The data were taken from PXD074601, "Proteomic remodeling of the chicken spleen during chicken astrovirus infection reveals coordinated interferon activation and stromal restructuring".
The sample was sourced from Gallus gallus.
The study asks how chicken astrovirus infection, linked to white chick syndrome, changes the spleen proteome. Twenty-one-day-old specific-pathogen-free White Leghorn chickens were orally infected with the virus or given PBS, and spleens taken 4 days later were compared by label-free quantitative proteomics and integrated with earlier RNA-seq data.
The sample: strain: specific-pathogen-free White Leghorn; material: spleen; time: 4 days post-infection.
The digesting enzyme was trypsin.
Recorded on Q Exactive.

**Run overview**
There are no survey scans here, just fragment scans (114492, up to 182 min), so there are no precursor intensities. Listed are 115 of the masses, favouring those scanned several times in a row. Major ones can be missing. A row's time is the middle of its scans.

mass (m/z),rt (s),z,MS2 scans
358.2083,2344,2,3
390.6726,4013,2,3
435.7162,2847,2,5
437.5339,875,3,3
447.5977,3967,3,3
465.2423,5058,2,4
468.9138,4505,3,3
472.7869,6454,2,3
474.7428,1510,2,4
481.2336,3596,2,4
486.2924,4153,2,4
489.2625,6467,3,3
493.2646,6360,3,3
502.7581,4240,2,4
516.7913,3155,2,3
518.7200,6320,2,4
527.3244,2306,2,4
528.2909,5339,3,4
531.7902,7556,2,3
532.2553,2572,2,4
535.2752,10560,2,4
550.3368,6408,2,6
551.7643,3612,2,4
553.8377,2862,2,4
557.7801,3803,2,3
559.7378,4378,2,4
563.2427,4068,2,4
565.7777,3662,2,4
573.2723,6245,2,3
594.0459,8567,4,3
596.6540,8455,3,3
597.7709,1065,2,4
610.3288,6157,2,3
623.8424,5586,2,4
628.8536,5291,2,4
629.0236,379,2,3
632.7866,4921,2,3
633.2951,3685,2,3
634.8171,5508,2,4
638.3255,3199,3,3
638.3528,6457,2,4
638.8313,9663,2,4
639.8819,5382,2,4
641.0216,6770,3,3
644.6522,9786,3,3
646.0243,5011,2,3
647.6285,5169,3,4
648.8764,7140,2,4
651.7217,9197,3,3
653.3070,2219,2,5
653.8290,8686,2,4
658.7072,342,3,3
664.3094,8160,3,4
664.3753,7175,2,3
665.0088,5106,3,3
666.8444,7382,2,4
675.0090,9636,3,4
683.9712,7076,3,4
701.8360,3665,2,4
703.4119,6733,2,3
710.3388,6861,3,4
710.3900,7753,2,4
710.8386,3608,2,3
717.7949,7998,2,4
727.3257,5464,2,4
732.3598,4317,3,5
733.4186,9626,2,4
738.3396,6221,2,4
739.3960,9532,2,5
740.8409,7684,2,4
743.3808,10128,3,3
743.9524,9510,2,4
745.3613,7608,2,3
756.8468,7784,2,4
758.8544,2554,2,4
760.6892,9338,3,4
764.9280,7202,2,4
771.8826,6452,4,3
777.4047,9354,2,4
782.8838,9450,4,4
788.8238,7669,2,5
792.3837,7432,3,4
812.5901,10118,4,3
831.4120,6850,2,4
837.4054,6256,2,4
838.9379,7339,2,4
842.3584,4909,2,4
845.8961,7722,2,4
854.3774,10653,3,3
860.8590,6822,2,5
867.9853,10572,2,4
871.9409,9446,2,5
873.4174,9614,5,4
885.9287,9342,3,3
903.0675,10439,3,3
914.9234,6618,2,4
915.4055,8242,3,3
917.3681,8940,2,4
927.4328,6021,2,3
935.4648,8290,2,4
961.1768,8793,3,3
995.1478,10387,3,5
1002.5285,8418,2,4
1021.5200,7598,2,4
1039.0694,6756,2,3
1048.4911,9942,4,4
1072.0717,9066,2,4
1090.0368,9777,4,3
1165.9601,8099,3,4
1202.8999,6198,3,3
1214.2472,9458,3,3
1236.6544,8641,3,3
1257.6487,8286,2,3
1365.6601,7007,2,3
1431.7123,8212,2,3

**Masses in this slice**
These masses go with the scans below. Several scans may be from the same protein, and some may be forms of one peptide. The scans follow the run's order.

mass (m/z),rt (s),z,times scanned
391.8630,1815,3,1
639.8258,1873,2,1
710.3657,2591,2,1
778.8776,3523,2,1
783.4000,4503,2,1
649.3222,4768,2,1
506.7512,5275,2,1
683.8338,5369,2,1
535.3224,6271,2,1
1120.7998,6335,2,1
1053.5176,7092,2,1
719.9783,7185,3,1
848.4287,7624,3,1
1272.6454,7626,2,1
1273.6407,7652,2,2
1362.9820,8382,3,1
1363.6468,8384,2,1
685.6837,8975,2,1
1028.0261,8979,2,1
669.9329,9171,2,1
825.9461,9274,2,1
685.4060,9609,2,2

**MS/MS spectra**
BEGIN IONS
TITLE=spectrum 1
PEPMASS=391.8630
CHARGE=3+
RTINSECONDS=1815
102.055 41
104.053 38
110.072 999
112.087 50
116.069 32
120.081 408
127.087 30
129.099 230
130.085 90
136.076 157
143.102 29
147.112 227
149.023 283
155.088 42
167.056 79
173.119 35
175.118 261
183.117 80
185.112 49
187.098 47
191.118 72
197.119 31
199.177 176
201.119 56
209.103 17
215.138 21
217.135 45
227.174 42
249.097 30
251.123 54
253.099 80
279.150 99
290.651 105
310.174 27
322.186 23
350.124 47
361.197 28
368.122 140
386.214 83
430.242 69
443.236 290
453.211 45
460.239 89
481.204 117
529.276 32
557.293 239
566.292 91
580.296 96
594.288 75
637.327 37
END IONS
Rank 1: HDDLLHGPNR
How sure: 99%
Other possibilities: nothing close
From: DNA replication licensing factor MCM3 (MCM3, Q5ZMN2)
Annotation: 175.118: y1; 386.214: y3; 443.236: y4; 580.296: y5; 290.651: y5^2; 368.122: b3; 481.204: b4; 594.288: b5; 453.211: a4; 566.292: a5; 110.072: immonium H; 112.087: immonium R-NH3

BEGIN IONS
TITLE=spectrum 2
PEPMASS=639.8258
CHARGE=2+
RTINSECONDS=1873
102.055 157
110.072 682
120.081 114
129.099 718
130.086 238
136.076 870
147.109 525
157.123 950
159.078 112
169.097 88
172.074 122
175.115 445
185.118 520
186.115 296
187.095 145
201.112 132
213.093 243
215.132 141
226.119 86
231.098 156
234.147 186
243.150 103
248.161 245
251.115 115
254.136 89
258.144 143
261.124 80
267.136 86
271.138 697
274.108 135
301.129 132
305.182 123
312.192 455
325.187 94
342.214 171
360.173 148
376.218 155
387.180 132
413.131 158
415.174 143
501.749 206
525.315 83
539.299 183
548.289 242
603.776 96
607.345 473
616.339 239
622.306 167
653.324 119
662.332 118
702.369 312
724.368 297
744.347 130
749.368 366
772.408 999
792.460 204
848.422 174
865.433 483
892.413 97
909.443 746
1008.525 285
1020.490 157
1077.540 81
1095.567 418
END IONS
Rank 1: VGNVGQANYAASK
How sure: 99%
Other possibilities: nothing close
From: (3R)-3-hydroxyacyl-CoA dehydrogenase (LOC121106941, A0A8V0XCB1)
Annotation: 234.147: y2; 305.182: y3; 376.218: y4; 653.324: y6; 724.368: y7; 909.443: y9; 1008.525: y10; 271.138: b3; 130.086: y1-NH3; 892.413: y9-NH3; 243.150: a3; 136.076: immonium Y

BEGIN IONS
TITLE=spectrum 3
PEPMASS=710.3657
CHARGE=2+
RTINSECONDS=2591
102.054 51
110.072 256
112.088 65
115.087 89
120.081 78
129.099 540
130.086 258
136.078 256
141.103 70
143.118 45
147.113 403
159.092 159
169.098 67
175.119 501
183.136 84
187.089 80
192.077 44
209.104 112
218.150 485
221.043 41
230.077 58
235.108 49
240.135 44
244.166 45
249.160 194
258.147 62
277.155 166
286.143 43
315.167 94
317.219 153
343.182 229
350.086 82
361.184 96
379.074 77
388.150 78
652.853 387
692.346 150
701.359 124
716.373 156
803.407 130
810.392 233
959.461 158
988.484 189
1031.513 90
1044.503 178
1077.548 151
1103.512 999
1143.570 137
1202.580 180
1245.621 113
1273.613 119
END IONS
Rank 1: DARPLYSANDVAK
How sure: 99%
Other possibilities: nothing close
From: DNA replication licensing factor MCM3 (MCM3, Q5ZMN2)
Annotation: 147.113: y1; 218.150: y2; 317.219: y3; 652.853: y12^2; 716.373: b6; 803.407: b7; 988.484: b9; 1103.512: b10; 1202.580: b11; 1273.613: b12; 130.086: y1-NH3; 1245.621: a12; 701.359: parent-H2O^2; 230.077: ND internal; 249.160: LY-CO internal; 277.155: LY internal; 388.150: SAND internal; 112.088: immonium R-NH3; 136.078: immonium Y

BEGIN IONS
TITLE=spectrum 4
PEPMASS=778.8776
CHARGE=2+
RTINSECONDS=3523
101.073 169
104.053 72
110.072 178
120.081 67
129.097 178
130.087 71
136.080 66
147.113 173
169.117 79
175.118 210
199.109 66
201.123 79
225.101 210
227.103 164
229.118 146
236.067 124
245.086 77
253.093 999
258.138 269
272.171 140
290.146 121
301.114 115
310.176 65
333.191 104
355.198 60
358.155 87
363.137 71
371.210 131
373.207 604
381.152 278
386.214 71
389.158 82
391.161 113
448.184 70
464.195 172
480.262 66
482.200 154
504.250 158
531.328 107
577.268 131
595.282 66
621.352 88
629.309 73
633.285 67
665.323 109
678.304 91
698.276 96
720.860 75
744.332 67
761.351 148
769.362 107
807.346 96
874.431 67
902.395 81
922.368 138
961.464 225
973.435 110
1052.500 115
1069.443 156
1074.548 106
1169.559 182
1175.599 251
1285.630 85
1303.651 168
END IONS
Rank 1: DHQTISIQEMPEK isolated at M+1
How sure: 99%
Other possibilities: nothing close
From: DNA replication licensing factor MCM3 (MCM3, Q5ZMN2)
Annotation: 147.113: y1; 373.207: y3; 504.250: y4; 633.285: y5; 761.351: y6; 874.431: y7; 961.464: y8; 1074.548: y9; 1175.599: y10; 1303.651: y11; 720.860: y12^2; 253.093: b2; 381.152: b3; 482.200: b4; 595.282: b5; 1052.500: b9; 130.087: y1-NH3; 355.198: y3-H2O; 744.332: y6-NH3; 1285.630: y11-H2O; 363.137: b3-H2O; 577.268: b5-H2O; 225.101: a2; 769.362: parent-H2O^2; 199.109: PE-CO internal; 201.123: IS internal; 227.103: PE internal; 104.053: immonium M; 110.072: immonium H

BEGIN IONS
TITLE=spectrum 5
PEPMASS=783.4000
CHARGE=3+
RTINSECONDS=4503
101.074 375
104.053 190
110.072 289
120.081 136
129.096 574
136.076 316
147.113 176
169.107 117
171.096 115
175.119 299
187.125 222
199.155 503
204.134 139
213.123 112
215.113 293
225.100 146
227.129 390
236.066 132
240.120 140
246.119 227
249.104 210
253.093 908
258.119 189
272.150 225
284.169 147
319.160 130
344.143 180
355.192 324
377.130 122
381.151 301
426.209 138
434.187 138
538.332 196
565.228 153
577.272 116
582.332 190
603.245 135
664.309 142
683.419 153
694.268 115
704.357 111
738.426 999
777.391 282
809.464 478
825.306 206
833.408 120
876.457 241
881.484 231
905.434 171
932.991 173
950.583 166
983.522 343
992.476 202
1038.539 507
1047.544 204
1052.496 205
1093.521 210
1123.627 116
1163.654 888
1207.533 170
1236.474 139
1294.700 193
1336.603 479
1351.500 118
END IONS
Rank 1: DHQTISIQEMPEKAPAGQLPR isolated at M+2
How sure: 90%
Other possibilities: nothing close
From: DNA replication licensing factor MCM3 (MCM3, Q5ZMN2)
Annotation: 175.119: y1; 738.426: y7; 809.464: y8; 1163.654: y11; 582.332: y11^2; 1294.700: y12; 876.457: y16^2; 932.991: y17^2; 983.522: y18^2; 1047.544: y19^2; 253.093: b2; 381.151: b3; 1052.496: b9; 1038.539: y19-H2O^2; 577.272: b5-H2O; 664.309: b6-H2O; 777.391: b7-H2O; 905.434: b8-H2O; 225.100: a2; 104.053: immonium M; 110.072: immonium H

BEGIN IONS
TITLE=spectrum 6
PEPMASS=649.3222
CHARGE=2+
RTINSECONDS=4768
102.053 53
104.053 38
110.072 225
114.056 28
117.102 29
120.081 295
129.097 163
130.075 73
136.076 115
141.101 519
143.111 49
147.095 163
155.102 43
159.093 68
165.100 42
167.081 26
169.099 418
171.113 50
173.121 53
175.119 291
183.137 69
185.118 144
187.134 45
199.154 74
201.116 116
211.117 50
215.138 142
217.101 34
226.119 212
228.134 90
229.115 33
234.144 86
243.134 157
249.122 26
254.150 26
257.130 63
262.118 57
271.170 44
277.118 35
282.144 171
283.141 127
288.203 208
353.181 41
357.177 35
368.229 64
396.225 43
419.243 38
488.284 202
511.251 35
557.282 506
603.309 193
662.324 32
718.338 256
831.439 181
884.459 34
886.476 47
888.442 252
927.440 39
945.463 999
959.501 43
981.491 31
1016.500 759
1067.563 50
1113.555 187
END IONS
Rank 1: [+42.0106]-AAPAGGLDDAELR
How sure: 99%
Other possibilities: nothing close
From: a variant or close relative of DNA replication licensing factor MCM3 (MCM3, Q5ZMN2)
Annotation: 175.119: y1; 288.203: y2; 488.284: y4; 603.309: y5; 718.338: y6; 888.442: y8; 945.463: y9; 1016.500: y10; 1113.555: y11; 557.282: y11^2; 114.056: b1; 282.144: b3; 353.181: b4; 167.081: b2-H2O; 254.150: a3; 141.101: AP-CO internal; 169.099: AP internal; 171.113: GL internal; 215.138: EL-CO internal; 226.119: PAG internal; 228.134: GGL internal; 243.134: EL internal; 283.141: PAGG internal; 396.225: PAGGL internal; 511.251: PAGGLD internal

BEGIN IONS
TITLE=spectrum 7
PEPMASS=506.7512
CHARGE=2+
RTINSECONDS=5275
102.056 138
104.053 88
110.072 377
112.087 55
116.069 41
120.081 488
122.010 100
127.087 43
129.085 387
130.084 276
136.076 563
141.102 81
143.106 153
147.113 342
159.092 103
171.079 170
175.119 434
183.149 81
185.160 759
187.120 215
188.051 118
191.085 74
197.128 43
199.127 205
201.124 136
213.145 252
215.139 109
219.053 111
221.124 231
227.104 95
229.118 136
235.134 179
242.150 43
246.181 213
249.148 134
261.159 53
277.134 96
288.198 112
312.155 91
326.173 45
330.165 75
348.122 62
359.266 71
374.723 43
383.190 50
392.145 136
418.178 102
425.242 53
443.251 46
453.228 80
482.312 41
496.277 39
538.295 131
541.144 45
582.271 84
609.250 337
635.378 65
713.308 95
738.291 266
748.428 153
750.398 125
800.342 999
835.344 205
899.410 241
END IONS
Rank 1: IVSMEFMR
How sure: 99%
Other possibilities: nothing close
From: DNA replication licensing factor MCM3 (MCM3, Q5ZMN2)
Annotation: 175.119: y1; 453.228: y3; 582.271: y4; 713.308: y5; 800.342: y6; 899.410: y7; 348.122: SME internal; 102.056: immonium E; 104.053: immonium M; 112.087: immonium R-NH3; 120.081: immonium F

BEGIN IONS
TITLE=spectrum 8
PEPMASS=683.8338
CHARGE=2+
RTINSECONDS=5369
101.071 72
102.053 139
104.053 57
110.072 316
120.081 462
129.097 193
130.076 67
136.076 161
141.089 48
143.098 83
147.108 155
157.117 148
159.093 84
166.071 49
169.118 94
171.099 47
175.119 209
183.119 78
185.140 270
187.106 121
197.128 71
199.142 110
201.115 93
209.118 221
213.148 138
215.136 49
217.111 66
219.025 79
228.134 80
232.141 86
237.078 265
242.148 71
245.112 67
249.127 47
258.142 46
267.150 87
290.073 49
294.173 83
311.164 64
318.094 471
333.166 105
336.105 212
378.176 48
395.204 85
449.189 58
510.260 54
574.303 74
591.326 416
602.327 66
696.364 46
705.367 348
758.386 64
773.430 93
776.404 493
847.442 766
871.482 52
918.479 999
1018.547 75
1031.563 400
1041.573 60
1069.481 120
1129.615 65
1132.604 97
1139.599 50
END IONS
Rank 1: C[+45.9877]SVLAAANPVYGR
How sure: 99%
Other possibilities: nothing close
From: DNA replication licensing factor MCM3 (MCM3, Q5ZMN2)
Annotation: 175.119: y1; 232.141: y2; 395.204: y3; 591.326: y5; 705.367: y6; 776.404: y7; 847.442: y8; 918.479: y9; 1031.563: y10; 336.105: b3; 449.189: b4; 378.176: y3-NH3; 574.303: y5-NH3; 219.025: b2-H2O; 318.094: b3-H2O; 187.106: SV internal; 197.128: PV internal; 136.076: immonium Y

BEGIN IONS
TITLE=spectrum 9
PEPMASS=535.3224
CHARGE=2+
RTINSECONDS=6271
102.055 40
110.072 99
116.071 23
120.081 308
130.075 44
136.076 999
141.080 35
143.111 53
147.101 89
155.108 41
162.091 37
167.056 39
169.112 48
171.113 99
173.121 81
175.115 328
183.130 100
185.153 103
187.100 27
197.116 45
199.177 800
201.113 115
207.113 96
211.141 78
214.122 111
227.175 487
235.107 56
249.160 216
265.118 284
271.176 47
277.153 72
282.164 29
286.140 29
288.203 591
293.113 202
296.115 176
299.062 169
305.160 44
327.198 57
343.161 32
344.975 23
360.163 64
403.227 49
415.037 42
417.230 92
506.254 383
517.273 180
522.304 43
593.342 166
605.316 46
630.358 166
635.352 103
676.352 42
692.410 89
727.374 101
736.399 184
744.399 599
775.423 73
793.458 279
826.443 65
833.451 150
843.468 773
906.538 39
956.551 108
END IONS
Rank 1: LLVNINDLR
How sure: 99%
Other possibilities: nothing close
From: DNA replication licensing factor MCM3 (MCM3, Q5ZMN2)
Annotation: 288.203: y2; 403.227: y3; 517.273: y4; 630.358: y5; 744.399: y6; 843.468: y7; 956.551: y8; 227.175: b2; 271.176: y2-NH3; 727.374: y6-NH3; 826.443: y7-NH3; 343.161: IND internal

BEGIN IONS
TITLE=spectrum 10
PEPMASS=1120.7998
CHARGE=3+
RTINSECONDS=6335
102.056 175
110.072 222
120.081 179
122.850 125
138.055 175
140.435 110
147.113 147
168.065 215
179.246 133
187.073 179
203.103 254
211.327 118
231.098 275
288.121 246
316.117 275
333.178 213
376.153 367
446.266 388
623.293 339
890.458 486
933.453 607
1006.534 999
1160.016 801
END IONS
Rank 1: TEGEEESYDPYDFSDAEQEMPEVQAHTPK isolated at M+2
How sure: 60%
Other possibilities: other [40%]
From: DNA replication licensing factor MCM3 (MCM3, Q5ZMN2), if the peptide is right
Annotation: 147.113: y1; 1006.534: y9; 1160.016: y20^2; 231.098: b2; 288.121: b3; 203.103: a2; 187.073: EG internal; 316.117: EGE internal; 376.153: YDP internal; 102.056: immonium E; 110.072: immonium H; 120.081: immonium F

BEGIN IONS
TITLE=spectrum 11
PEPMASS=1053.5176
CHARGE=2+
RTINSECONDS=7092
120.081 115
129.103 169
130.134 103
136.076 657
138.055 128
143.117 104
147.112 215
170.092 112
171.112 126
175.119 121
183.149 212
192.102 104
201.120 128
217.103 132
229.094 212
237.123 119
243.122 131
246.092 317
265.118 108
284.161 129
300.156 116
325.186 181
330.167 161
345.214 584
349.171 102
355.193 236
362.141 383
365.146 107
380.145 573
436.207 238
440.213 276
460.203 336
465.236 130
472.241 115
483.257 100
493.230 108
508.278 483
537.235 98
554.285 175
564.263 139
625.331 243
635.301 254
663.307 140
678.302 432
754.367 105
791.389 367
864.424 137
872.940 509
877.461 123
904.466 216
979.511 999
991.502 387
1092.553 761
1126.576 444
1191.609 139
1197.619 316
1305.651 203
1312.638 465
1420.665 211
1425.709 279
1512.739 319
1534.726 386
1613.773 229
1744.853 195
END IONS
Rank 1: YTDLTSLDAFPSSTVYPTK
How sure: 99%
Other possibilities: nothing close
From: DNA replication licensing factor MCM3 (MCM3, Q5ZMN2)
Annotation: 147.112: y1; 345.214: y3; 508.278: y4; 979.511: y9; 1126.576: y10; 1197.619: y11; 1312.638: y12; 1425.709: y13; 1512.739: y14; 265.118: b2; 380.145: b3; 493.230: b4; 129.103: y1-H2O; 362.141: b3-H2O; 663.307: b6-H2O; 237.123: a2; 465.236: a4; 300.156: LDA internal; 330.167: TDL internal; 472.241: PSSTV internal; 635.301: PSSTVY internal; 120.081: immonium F; 136.076: immonium Y
Likely co-fragmented peptide: NMDPLNDNVTSLLNQSSDK (2+, m/z 1052.99): 246.092: b2; 349.171: y3; 436.207: y4; 564.263: y5; 678.302: y6; 791.389: y7; 991.502: y9; 1092.553: y10; 1534.726: y14

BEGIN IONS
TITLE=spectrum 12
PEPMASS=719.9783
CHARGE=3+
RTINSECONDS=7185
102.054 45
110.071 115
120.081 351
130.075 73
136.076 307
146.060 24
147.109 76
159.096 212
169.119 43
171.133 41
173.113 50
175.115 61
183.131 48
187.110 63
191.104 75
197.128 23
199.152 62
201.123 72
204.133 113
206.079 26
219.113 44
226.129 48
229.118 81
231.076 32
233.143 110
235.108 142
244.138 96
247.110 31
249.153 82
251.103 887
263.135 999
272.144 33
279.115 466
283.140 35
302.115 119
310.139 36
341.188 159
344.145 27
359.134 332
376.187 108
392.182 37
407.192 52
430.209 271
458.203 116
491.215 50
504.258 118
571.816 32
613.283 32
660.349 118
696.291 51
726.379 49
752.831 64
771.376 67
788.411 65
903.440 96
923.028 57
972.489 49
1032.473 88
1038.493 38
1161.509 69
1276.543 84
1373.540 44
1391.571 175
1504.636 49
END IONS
Rank 1: DYLDFLDDEEDQGVYHGK
How sure: 98%
Other possibilities: nothing close
From: DNA replication licensing factor MCM3 (MCM3, Q5ZMN2)
Annotation: 204.133: y2; 341.188: y3; 504.258: y4; 660.349: y6; 788.411: y7; 903.440: y8; 1032.473: y9; 1161.509: y10; 1276.543: y11; 1391.571: y12; 696.291: y12^2; 1504.636: y13; 752.831: y13^2; 392.182: b3; 187.110: y2-NH3; 771.376: y7-NH3; 1373.540: y12-H2O; 251.103: a2; 201.123: LD-CO internal; 229.118: LD internal; 344.145: LDD internal; 376.187: LDF internal; 491.215: DFLD internal; 102.054: immonium E; 110.071: immonium H; 120.081: immonium F; 136.076: immonium Y

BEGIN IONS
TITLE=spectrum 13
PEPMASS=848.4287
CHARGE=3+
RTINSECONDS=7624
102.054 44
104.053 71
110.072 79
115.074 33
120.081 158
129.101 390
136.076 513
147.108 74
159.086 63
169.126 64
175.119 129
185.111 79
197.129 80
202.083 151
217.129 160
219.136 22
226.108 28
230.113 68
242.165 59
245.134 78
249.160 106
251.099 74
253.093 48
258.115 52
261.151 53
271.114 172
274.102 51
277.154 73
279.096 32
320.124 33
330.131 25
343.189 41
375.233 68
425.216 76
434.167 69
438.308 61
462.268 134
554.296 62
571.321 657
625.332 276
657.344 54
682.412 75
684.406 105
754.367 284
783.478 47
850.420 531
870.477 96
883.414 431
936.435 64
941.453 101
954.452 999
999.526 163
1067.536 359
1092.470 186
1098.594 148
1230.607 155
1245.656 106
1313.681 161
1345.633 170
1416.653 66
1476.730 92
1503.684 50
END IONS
Rank 1: MIKPVLTQESADYIAEEYSSLR
How sure: 99%
Other possibilities: nothing close
From: DNA replication licensing factor MCM3 (MCM3, Q5ZMN2)
Annotation: 175.119: y1; 375.233: y3; 462.268: y4; 625.332: y5; 754.367: y6; 883.414: y7; 954.452: y8; 1067.536: y9; 1230.607: y10; 1345.633: y11; 1416.653: y12; 1503.684: y13; 245.134: b2; 783.478: b7; 1313.681: b12; 657.344: b12^2; 1476.730: b13; 936.435: y8-H2O; 197.129: PV internal; 230.113: TQ internal; 249.160: YI-CO internal; 274.102: SAD internal; 277.154: YI internal; 279.096: DY internal; 330.131: AEE internal; 438.308: IKPV internal; 102.054: immonium E; 104.053: immonium M; 136.076: immonium Y
Likely co-fragmented peptide: NSSYFVEWIPNNVK (2+, m/z 848.92): 202.083: b2; 571.321: y5; 684.406: y6; 870.477: y7; 999.526: y8; 1098.594: y9; 1245.656: y10

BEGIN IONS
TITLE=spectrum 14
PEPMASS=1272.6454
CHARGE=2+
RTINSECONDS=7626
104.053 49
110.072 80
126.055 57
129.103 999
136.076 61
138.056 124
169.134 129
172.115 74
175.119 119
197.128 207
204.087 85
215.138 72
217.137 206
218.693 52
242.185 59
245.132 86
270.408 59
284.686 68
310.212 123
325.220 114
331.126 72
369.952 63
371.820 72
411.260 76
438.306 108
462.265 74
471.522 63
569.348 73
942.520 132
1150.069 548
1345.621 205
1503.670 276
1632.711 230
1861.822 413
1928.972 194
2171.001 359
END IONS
Rank 1: MIKPVLTQESADYIAEEYSSLR isolated at M+1
How sure: 90%
Other possibilities: nothing close
From: DNA replication licensing factor MCM3 (MCM3, Q5ZMN2)
Annotation: 175.119: y1; 462.265: y4; 1345.621: y11; 1503.670: y13; 1632.711: y14; 1861.822: y16; 1150.069: y20^2; 245.132: b2; 569.348: b5; 217.137: a2; 169.134: PV-CO internal; 197.128: PV internal; 215.138: LT internal; 242.185: IK internal; 310.212: PVL internal; 325.220: KPV internal; 411.260: PVLT internal; 438.306: IKPV internal; 104.053: immonium M; 136.076: immonium Y

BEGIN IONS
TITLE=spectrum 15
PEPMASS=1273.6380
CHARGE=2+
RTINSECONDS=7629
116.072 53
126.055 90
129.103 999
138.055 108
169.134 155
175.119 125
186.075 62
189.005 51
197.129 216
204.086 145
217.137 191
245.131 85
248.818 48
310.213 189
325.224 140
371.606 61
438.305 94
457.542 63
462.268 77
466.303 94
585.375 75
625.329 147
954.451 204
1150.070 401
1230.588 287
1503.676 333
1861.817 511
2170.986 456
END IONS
Rank 1: MIKPVLTQESADYIAEEYSSLR isolated at M+3
How sure: 90%
Other possibilities: nothing close
From: DNA replication licensing factor MCM3 (MCM3, Q5ZMN2)
Annotation: 175.119: y1; 462.268: y4; 625.329: y5; 954.451: y8; 1230.588: y10; 1503.676: y13; 1861.817: y16; 1150.070: y20^2; 245.131: b2; 217.137: a2; 169.134: PV-CO internal; 197.129: PV internal; 310.213: PVL internal; 325.224: KPV internal; 438.305: IKPV internal

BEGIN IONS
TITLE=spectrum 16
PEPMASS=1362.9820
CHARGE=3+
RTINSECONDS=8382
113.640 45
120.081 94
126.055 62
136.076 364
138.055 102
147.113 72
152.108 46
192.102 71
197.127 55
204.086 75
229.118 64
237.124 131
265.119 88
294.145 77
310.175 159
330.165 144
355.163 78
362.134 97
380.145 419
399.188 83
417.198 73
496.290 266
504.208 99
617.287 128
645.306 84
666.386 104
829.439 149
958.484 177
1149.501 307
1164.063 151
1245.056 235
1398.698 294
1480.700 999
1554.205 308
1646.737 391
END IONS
Compared with scan 11, this peptide measures about 1980.90 Da heavier. The peaks in common include scan 11's b2, b3 and y1.
Rank 1: YTDLTSLDAFPSSTVYPTKDEENNPLETEYGLSVYK
How sure: 90%
Other possibilities: nothing close
From: DNA replication licensing factor MCM3 (MCM3, Q5ZMN2)
Annotation: 147.113: y1; 310.175: y2; 666.386: y6; 829.439: y7; 958.484: y8; 1398.698: y12; 1480.700: y26^2; 265.119: b2; 380.145: b3; 362.134: b3-H2O; 237.124: a2; 229.118: DL internal; 330.165: TDL internal; 417.198: DLTS internal; 120.081: immonium F; 136.076: immonium Y

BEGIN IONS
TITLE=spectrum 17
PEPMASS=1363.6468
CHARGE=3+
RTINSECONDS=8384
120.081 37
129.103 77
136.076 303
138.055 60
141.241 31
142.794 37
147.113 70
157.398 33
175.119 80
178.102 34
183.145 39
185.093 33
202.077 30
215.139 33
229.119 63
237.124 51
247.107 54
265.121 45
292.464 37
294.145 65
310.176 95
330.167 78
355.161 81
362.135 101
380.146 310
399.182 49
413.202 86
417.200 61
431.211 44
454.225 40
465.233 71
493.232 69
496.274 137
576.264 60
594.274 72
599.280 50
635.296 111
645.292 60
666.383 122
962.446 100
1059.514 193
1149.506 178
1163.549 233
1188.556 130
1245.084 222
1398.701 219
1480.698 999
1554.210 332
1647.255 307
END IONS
Rank 1: YTDLTSLDAFPSSTVYPTKDEENNPLETEYGLSVYK isolated at M+2
How sure: 90%
Other possibilities: nothing close
From: DNA replication licensing factor MCM3 (MCM3, Q5ZMN2)
Annotation: 147.113: y1; 310.176: y2; 496.274: y4; 666.383: y6; 1188.556: y10; 1398.701: y12; 1163.549: y20^2; 1245.084: y21^2; 1480.698: y26^2; 1554.210: y27^2; 1647.255: y29^2; 265.121: b2; 380.146: b3; 493.232: b4; 594.274: b5; 129.103: y1-H2O; 247.107: b2-H2O; 362.135: b3-H2O; 576.264: b5-H2O; 962.446: b9-H2O; 237.124: a2; 465.233: a4; 185.093: PS internal; 215.139: LT internal; 229.119: DL internal; 330.167: TDL internal; 431.211: TDLT internal; 454.225: NPLE internal; 635.296: PSSTVY internal; 120.081: immonium F; 136.076: immonium Y

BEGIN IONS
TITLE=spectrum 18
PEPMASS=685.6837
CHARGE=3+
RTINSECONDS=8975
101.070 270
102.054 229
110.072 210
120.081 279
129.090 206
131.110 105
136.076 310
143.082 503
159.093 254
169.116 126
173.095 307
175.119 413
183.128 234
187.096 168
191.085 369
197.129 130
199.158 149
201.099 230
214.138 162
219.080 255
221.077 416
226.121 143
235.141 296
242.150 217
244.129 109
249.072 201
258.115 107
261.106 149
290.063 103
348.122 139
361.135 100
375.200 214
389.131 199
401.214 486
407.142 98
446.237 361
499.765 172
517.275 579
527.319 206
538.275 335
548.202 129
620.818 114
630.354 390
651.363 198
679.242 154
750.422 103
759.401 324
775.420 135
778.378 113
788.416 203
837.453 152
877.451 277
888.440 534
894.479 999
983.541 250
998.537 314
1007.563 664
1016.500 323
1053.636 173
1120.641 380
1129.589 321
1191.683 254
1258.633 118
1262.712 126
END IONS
Rank 1: VC[+45.9877]GTVGETAALLGSVLHPER
How sure: 99%
Other possibilities: nothing close
From: Inositol polyphosphate-1-phosphatase (INPP1, A0A8V0ZXZ7)
Annotation: 175.119: y1; 401.214: y3; 538.275: y4; 651.363: y5; 750.422: y6; 837.453: y7; 894.479: y8; 1007.563: y9; 1120.641: y10; 1191.683: y11; 1262.712: y12; 775.420: y15^2; 249.072: b2; 407.142: b4; 877.451: y8-NH3; 389.131: b4-H2O; 221.077: a2; 244.129: TAA internal; 102.054: immonium E; 110.072: immonium H

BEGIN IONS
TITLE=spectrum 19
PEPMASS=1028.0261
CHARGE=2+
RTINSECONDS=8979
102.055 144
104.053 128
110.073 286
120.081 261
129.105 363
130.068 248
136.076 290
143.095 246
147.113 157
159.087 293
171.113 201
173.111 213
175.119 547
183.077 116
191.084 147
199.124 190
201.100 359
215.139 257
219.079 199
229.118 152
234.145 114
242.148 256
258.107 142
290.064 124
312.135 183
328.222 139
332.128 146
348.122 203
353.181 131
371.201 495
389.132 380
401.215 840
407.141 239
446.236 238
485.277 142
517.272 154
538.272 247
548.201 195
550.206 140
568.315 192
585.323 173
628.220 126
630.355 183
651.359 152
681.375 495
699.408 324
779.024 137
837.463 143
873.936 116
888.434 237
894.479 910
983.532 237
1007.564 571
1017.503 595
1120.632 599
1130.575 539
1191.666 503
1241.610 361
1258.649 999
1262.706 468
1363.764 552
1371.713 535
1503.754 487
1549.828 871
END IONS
Same neutral mass as scan 18, at another charge and at about the same time. The peaks in common include that scan's y4, y5, y7, y8, y9, y10, y11 and y12.
Rank 1: VC[+45.9877]GTVGETAALLGSVLHPER
How sure: 99%
Other possibilities: nothing close
From: Inositol polyphosphate-1-phosphatase (INPP1, A0A8V0ZXZ7)
Annotation: 175.119: y1; 401.215: y3; 538.272: y4; 651.359: y5; 837.463: y7; 894.479: y8; 1007.564: y9; 1120.632: y10; 1191.666: y11; 1262.706: y12; 1363.764: y13; 1549.828: y15; 407.141: b4; 389.132: b4-H2O; 102.055: immonium E; 110.073: immonium H

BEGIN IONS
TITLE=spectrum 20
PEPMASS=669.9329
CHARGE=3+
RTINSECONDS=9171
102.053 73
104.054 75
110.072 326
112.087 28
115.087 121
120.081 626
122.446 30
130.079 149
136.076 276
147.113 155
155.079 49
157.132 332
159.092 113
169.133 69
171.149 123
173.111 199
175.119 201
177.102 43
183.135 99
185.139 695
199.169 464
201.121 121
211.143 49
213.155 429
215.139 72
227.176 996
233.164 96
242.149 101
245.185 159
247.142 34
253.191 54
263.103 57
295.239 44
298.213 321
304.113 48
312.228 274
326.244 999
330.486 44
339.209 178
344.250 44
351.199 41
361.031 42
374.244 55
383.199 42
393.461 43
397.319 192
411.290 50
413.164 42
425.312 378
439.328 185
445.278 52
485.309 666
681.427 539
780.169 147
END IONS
Rank 1: not identified

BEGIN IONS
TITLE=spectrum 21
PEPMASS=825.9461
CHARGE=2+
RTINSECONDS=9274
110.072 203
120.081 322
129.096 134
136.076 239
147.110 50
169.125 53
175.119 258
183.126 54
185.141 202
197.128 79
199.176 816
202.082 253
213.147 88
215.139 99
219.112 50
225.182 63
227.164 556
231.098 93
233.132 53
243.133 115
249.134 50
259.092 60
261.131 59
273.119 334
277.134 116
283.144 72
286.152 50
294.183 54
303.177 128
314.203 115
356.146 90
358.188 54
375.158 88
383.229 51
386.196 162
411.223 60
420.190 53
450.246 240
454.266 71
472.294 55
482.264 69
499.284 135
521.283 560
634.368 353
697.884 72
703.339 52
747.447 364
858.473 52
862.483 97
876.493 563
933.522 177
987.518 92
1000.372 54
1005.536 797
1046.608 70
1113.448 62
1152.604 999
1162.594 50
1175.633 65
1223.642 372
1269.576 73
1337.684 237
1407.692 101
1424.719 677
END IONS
Rank 1: LLSNAFEELIAFQR
How sure: 99%
Other possibilities: nothing close
From: DNA replication licensing factor MCM3 (MCM3, Q5ZMN2)
Annotation: 175.119: y1; 303.177: y2; 450.246: y3; 521.283: y4; 634.368: y5; 747.447: y6; 876.493: y7; 1005.536: y8; 1152.604: y9; 1223.642: y10; 1337.684: y11; 1424.719: y12; 314.203: b3; 499.284: b5; 286.152: y2-NH3; 987.518: y8-H2O; 1407.692: y12-NH3; 411.223: b4-NH3; 482.264: b5-NH3; 202.082: SN internal; 215.139: EL-CO internal; 219.112: AF internal; 231.098: EE-CO internal; 243.133: EL internal; 259.092: EE internal; 273.119: SNA internal; 420.190: SNAF internal; 120.081: immonium F

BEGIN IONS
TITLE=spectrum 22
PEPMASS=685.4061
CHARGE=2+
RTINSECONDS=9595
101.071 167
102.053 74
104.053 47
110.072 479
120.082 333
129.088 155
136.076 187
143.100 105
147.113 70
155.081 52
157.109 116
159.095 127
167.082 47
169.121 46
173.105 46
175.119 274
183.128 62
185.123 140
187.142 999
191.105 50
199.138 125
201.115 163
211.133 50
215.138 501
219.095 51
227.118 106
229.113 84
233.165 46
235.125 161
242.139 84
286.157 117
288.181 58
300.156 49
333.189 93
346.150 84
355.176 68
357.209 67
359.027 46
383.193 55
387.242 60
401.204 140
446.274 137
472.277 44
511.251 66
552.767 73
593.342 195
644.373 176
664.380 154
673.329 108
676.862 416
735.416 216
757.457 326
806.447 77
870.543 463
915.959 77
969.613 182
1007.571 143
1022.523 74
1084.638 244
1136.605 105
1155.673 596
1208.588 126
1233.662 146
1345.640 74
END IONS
Rank 1: TLADVLIQEVIR
How sure: 99%
Other possibilities: nothing close
From: Inositol polyphosphate-1-phosphatase (INPP1, A0A8V0ZXZ7)
Annotation: 175.119: y1; 644.373: y5; 757.457: y6; 870.543: y7; 969.613: y8; 1084.638: y9; 1155.673: y10; 215.138: b2; 401.204: b4; 157.109: y1-H2O; 383.193: b4-H2O; 187.142: a2; 300.156: LAD internal; 101.071: immonium Q

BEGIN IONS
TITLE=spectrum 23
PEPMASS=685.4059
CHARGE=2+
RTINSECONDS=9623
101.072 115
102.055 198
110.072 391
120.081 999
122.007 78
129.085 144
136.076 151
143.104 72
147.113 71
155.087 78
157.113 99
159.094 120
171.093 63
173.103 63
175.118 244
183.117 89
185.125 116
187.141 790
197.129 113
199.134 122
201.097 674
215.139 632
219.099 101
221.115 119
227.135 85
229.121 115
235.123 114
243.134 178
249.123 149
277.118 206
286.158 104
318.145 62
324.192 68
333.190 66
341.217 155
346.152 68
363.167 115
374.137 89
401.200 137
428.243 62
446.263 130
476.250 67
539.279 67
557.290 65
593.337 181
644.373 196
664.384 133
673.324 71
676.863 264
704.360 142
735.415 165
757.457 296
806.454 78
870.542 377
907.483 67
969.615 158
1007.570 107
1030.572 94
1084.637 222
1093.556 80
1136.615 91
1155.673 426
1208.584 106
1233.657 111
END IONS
The same precursor as scan 22 and at about the same time. The peaks in common include that scan's b4, y1, y5, y6, y7, y8, y9 and y10.
Rank 1: TLADVLIQEVIR
How sure: 99%
Other possibilities: nothing close
From: Inositol polyphosphate-1-phosphatase (INPP1, A0A8V0ZXZ7)
Annotation: 175.118: y1; 644.373: y5; 757.457: y6; 870.542: y7; 969.615: y8; 1084.637: y9; 1155.673: y10; 215.139: b2; 401.200: b4; 197.129: b2-H2O; 101.072: immonium Q; 102.055: immonium E

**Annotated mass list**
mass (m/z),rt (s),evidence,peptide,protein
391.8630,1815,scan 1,HDDLLHGPNR,MCM3
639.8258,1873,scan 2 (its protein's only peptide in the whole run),VGNVGQANYAASK,(3R)-3-hydroxyacyl-CoA dehydrogenase (A0A8V0XCB1) (rests on one peptide)
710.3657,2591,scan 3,DARPLYSANDVAK,MCM3
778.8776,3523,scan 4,DHQTISIQEMPEK isolated at M+1,MCM3
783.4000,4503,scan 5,DHQTISIQEMPEKAPAGQLPR isolated at M+2,MCM3
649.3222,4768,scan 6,[+42.0106]-AAPAGGLDDAELR,a variant or close relative of MCM3
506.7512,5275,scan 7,IVSMEFMR,MCM3
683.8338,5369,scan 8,C[+45.9877]SVLAAANPVYGR,MCM3
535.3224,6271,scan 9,LLVNINDLR,MCM3
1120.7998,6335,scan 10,TEGEEESYDPYDFSDAEQEMPEVQAHTPK isolated at M+2 (uncertain),"MCM3, if the peptide is right"
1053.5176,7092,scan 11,YTDLTSLDAFPSSTVYPTK,MCM3
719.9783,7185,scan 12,DYLDFLDDEEDQGVYHGK,MCM3
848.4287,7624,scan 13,MIKPVLTQESADYIAEEYSSLR,MCM3
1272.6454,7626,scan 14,MIKPVLTQESADYIAEEYSSLR isolated at M+1,MCM3
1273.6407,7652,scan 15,MIKPVLTQESADYIAEEYSSLR isolated at M+3,MCM3
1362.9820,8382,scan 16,YTDLTSLDAFPSSTVYPTKDEENNPLETEYGLSVYK,MCM3
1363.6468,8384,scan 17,YTDLTSLDAFPSSTVYPTKDEENNPLETEYGLSVYK isolated at M+2,MCM3
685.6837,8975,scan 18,VC[+45.9877]GTVGETAALLGSVLHPER,INPP1
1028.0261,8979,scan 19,VC[+45.9877]GTVGETAALLGSVLHPER,INPP1
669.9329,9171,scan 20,not assigned,-
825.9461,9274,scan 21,LLSNAFEELIAFQR,MCM3
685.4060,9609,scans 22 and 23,TLADVLIQEVIR,INPP1

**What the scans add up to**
- Scans 1, 3, 4, 5, 6, 7, 8, 9, 11, 12, 13, 14, 15, 16, 17 and 21: 13 peptides of DNA replication licensing factor MCM3 (MCM3, Q5ZMN2) or of its close relatives. Scan 10 may belong here too.
- Scans 18, 19, 22 and 23: 2 peptides of Inositol polyphosphate-1-phosphatase (INPP1, A0A8V0ZXZ7). These scans cover residues 51-62 and 96-115 of its 378 residues.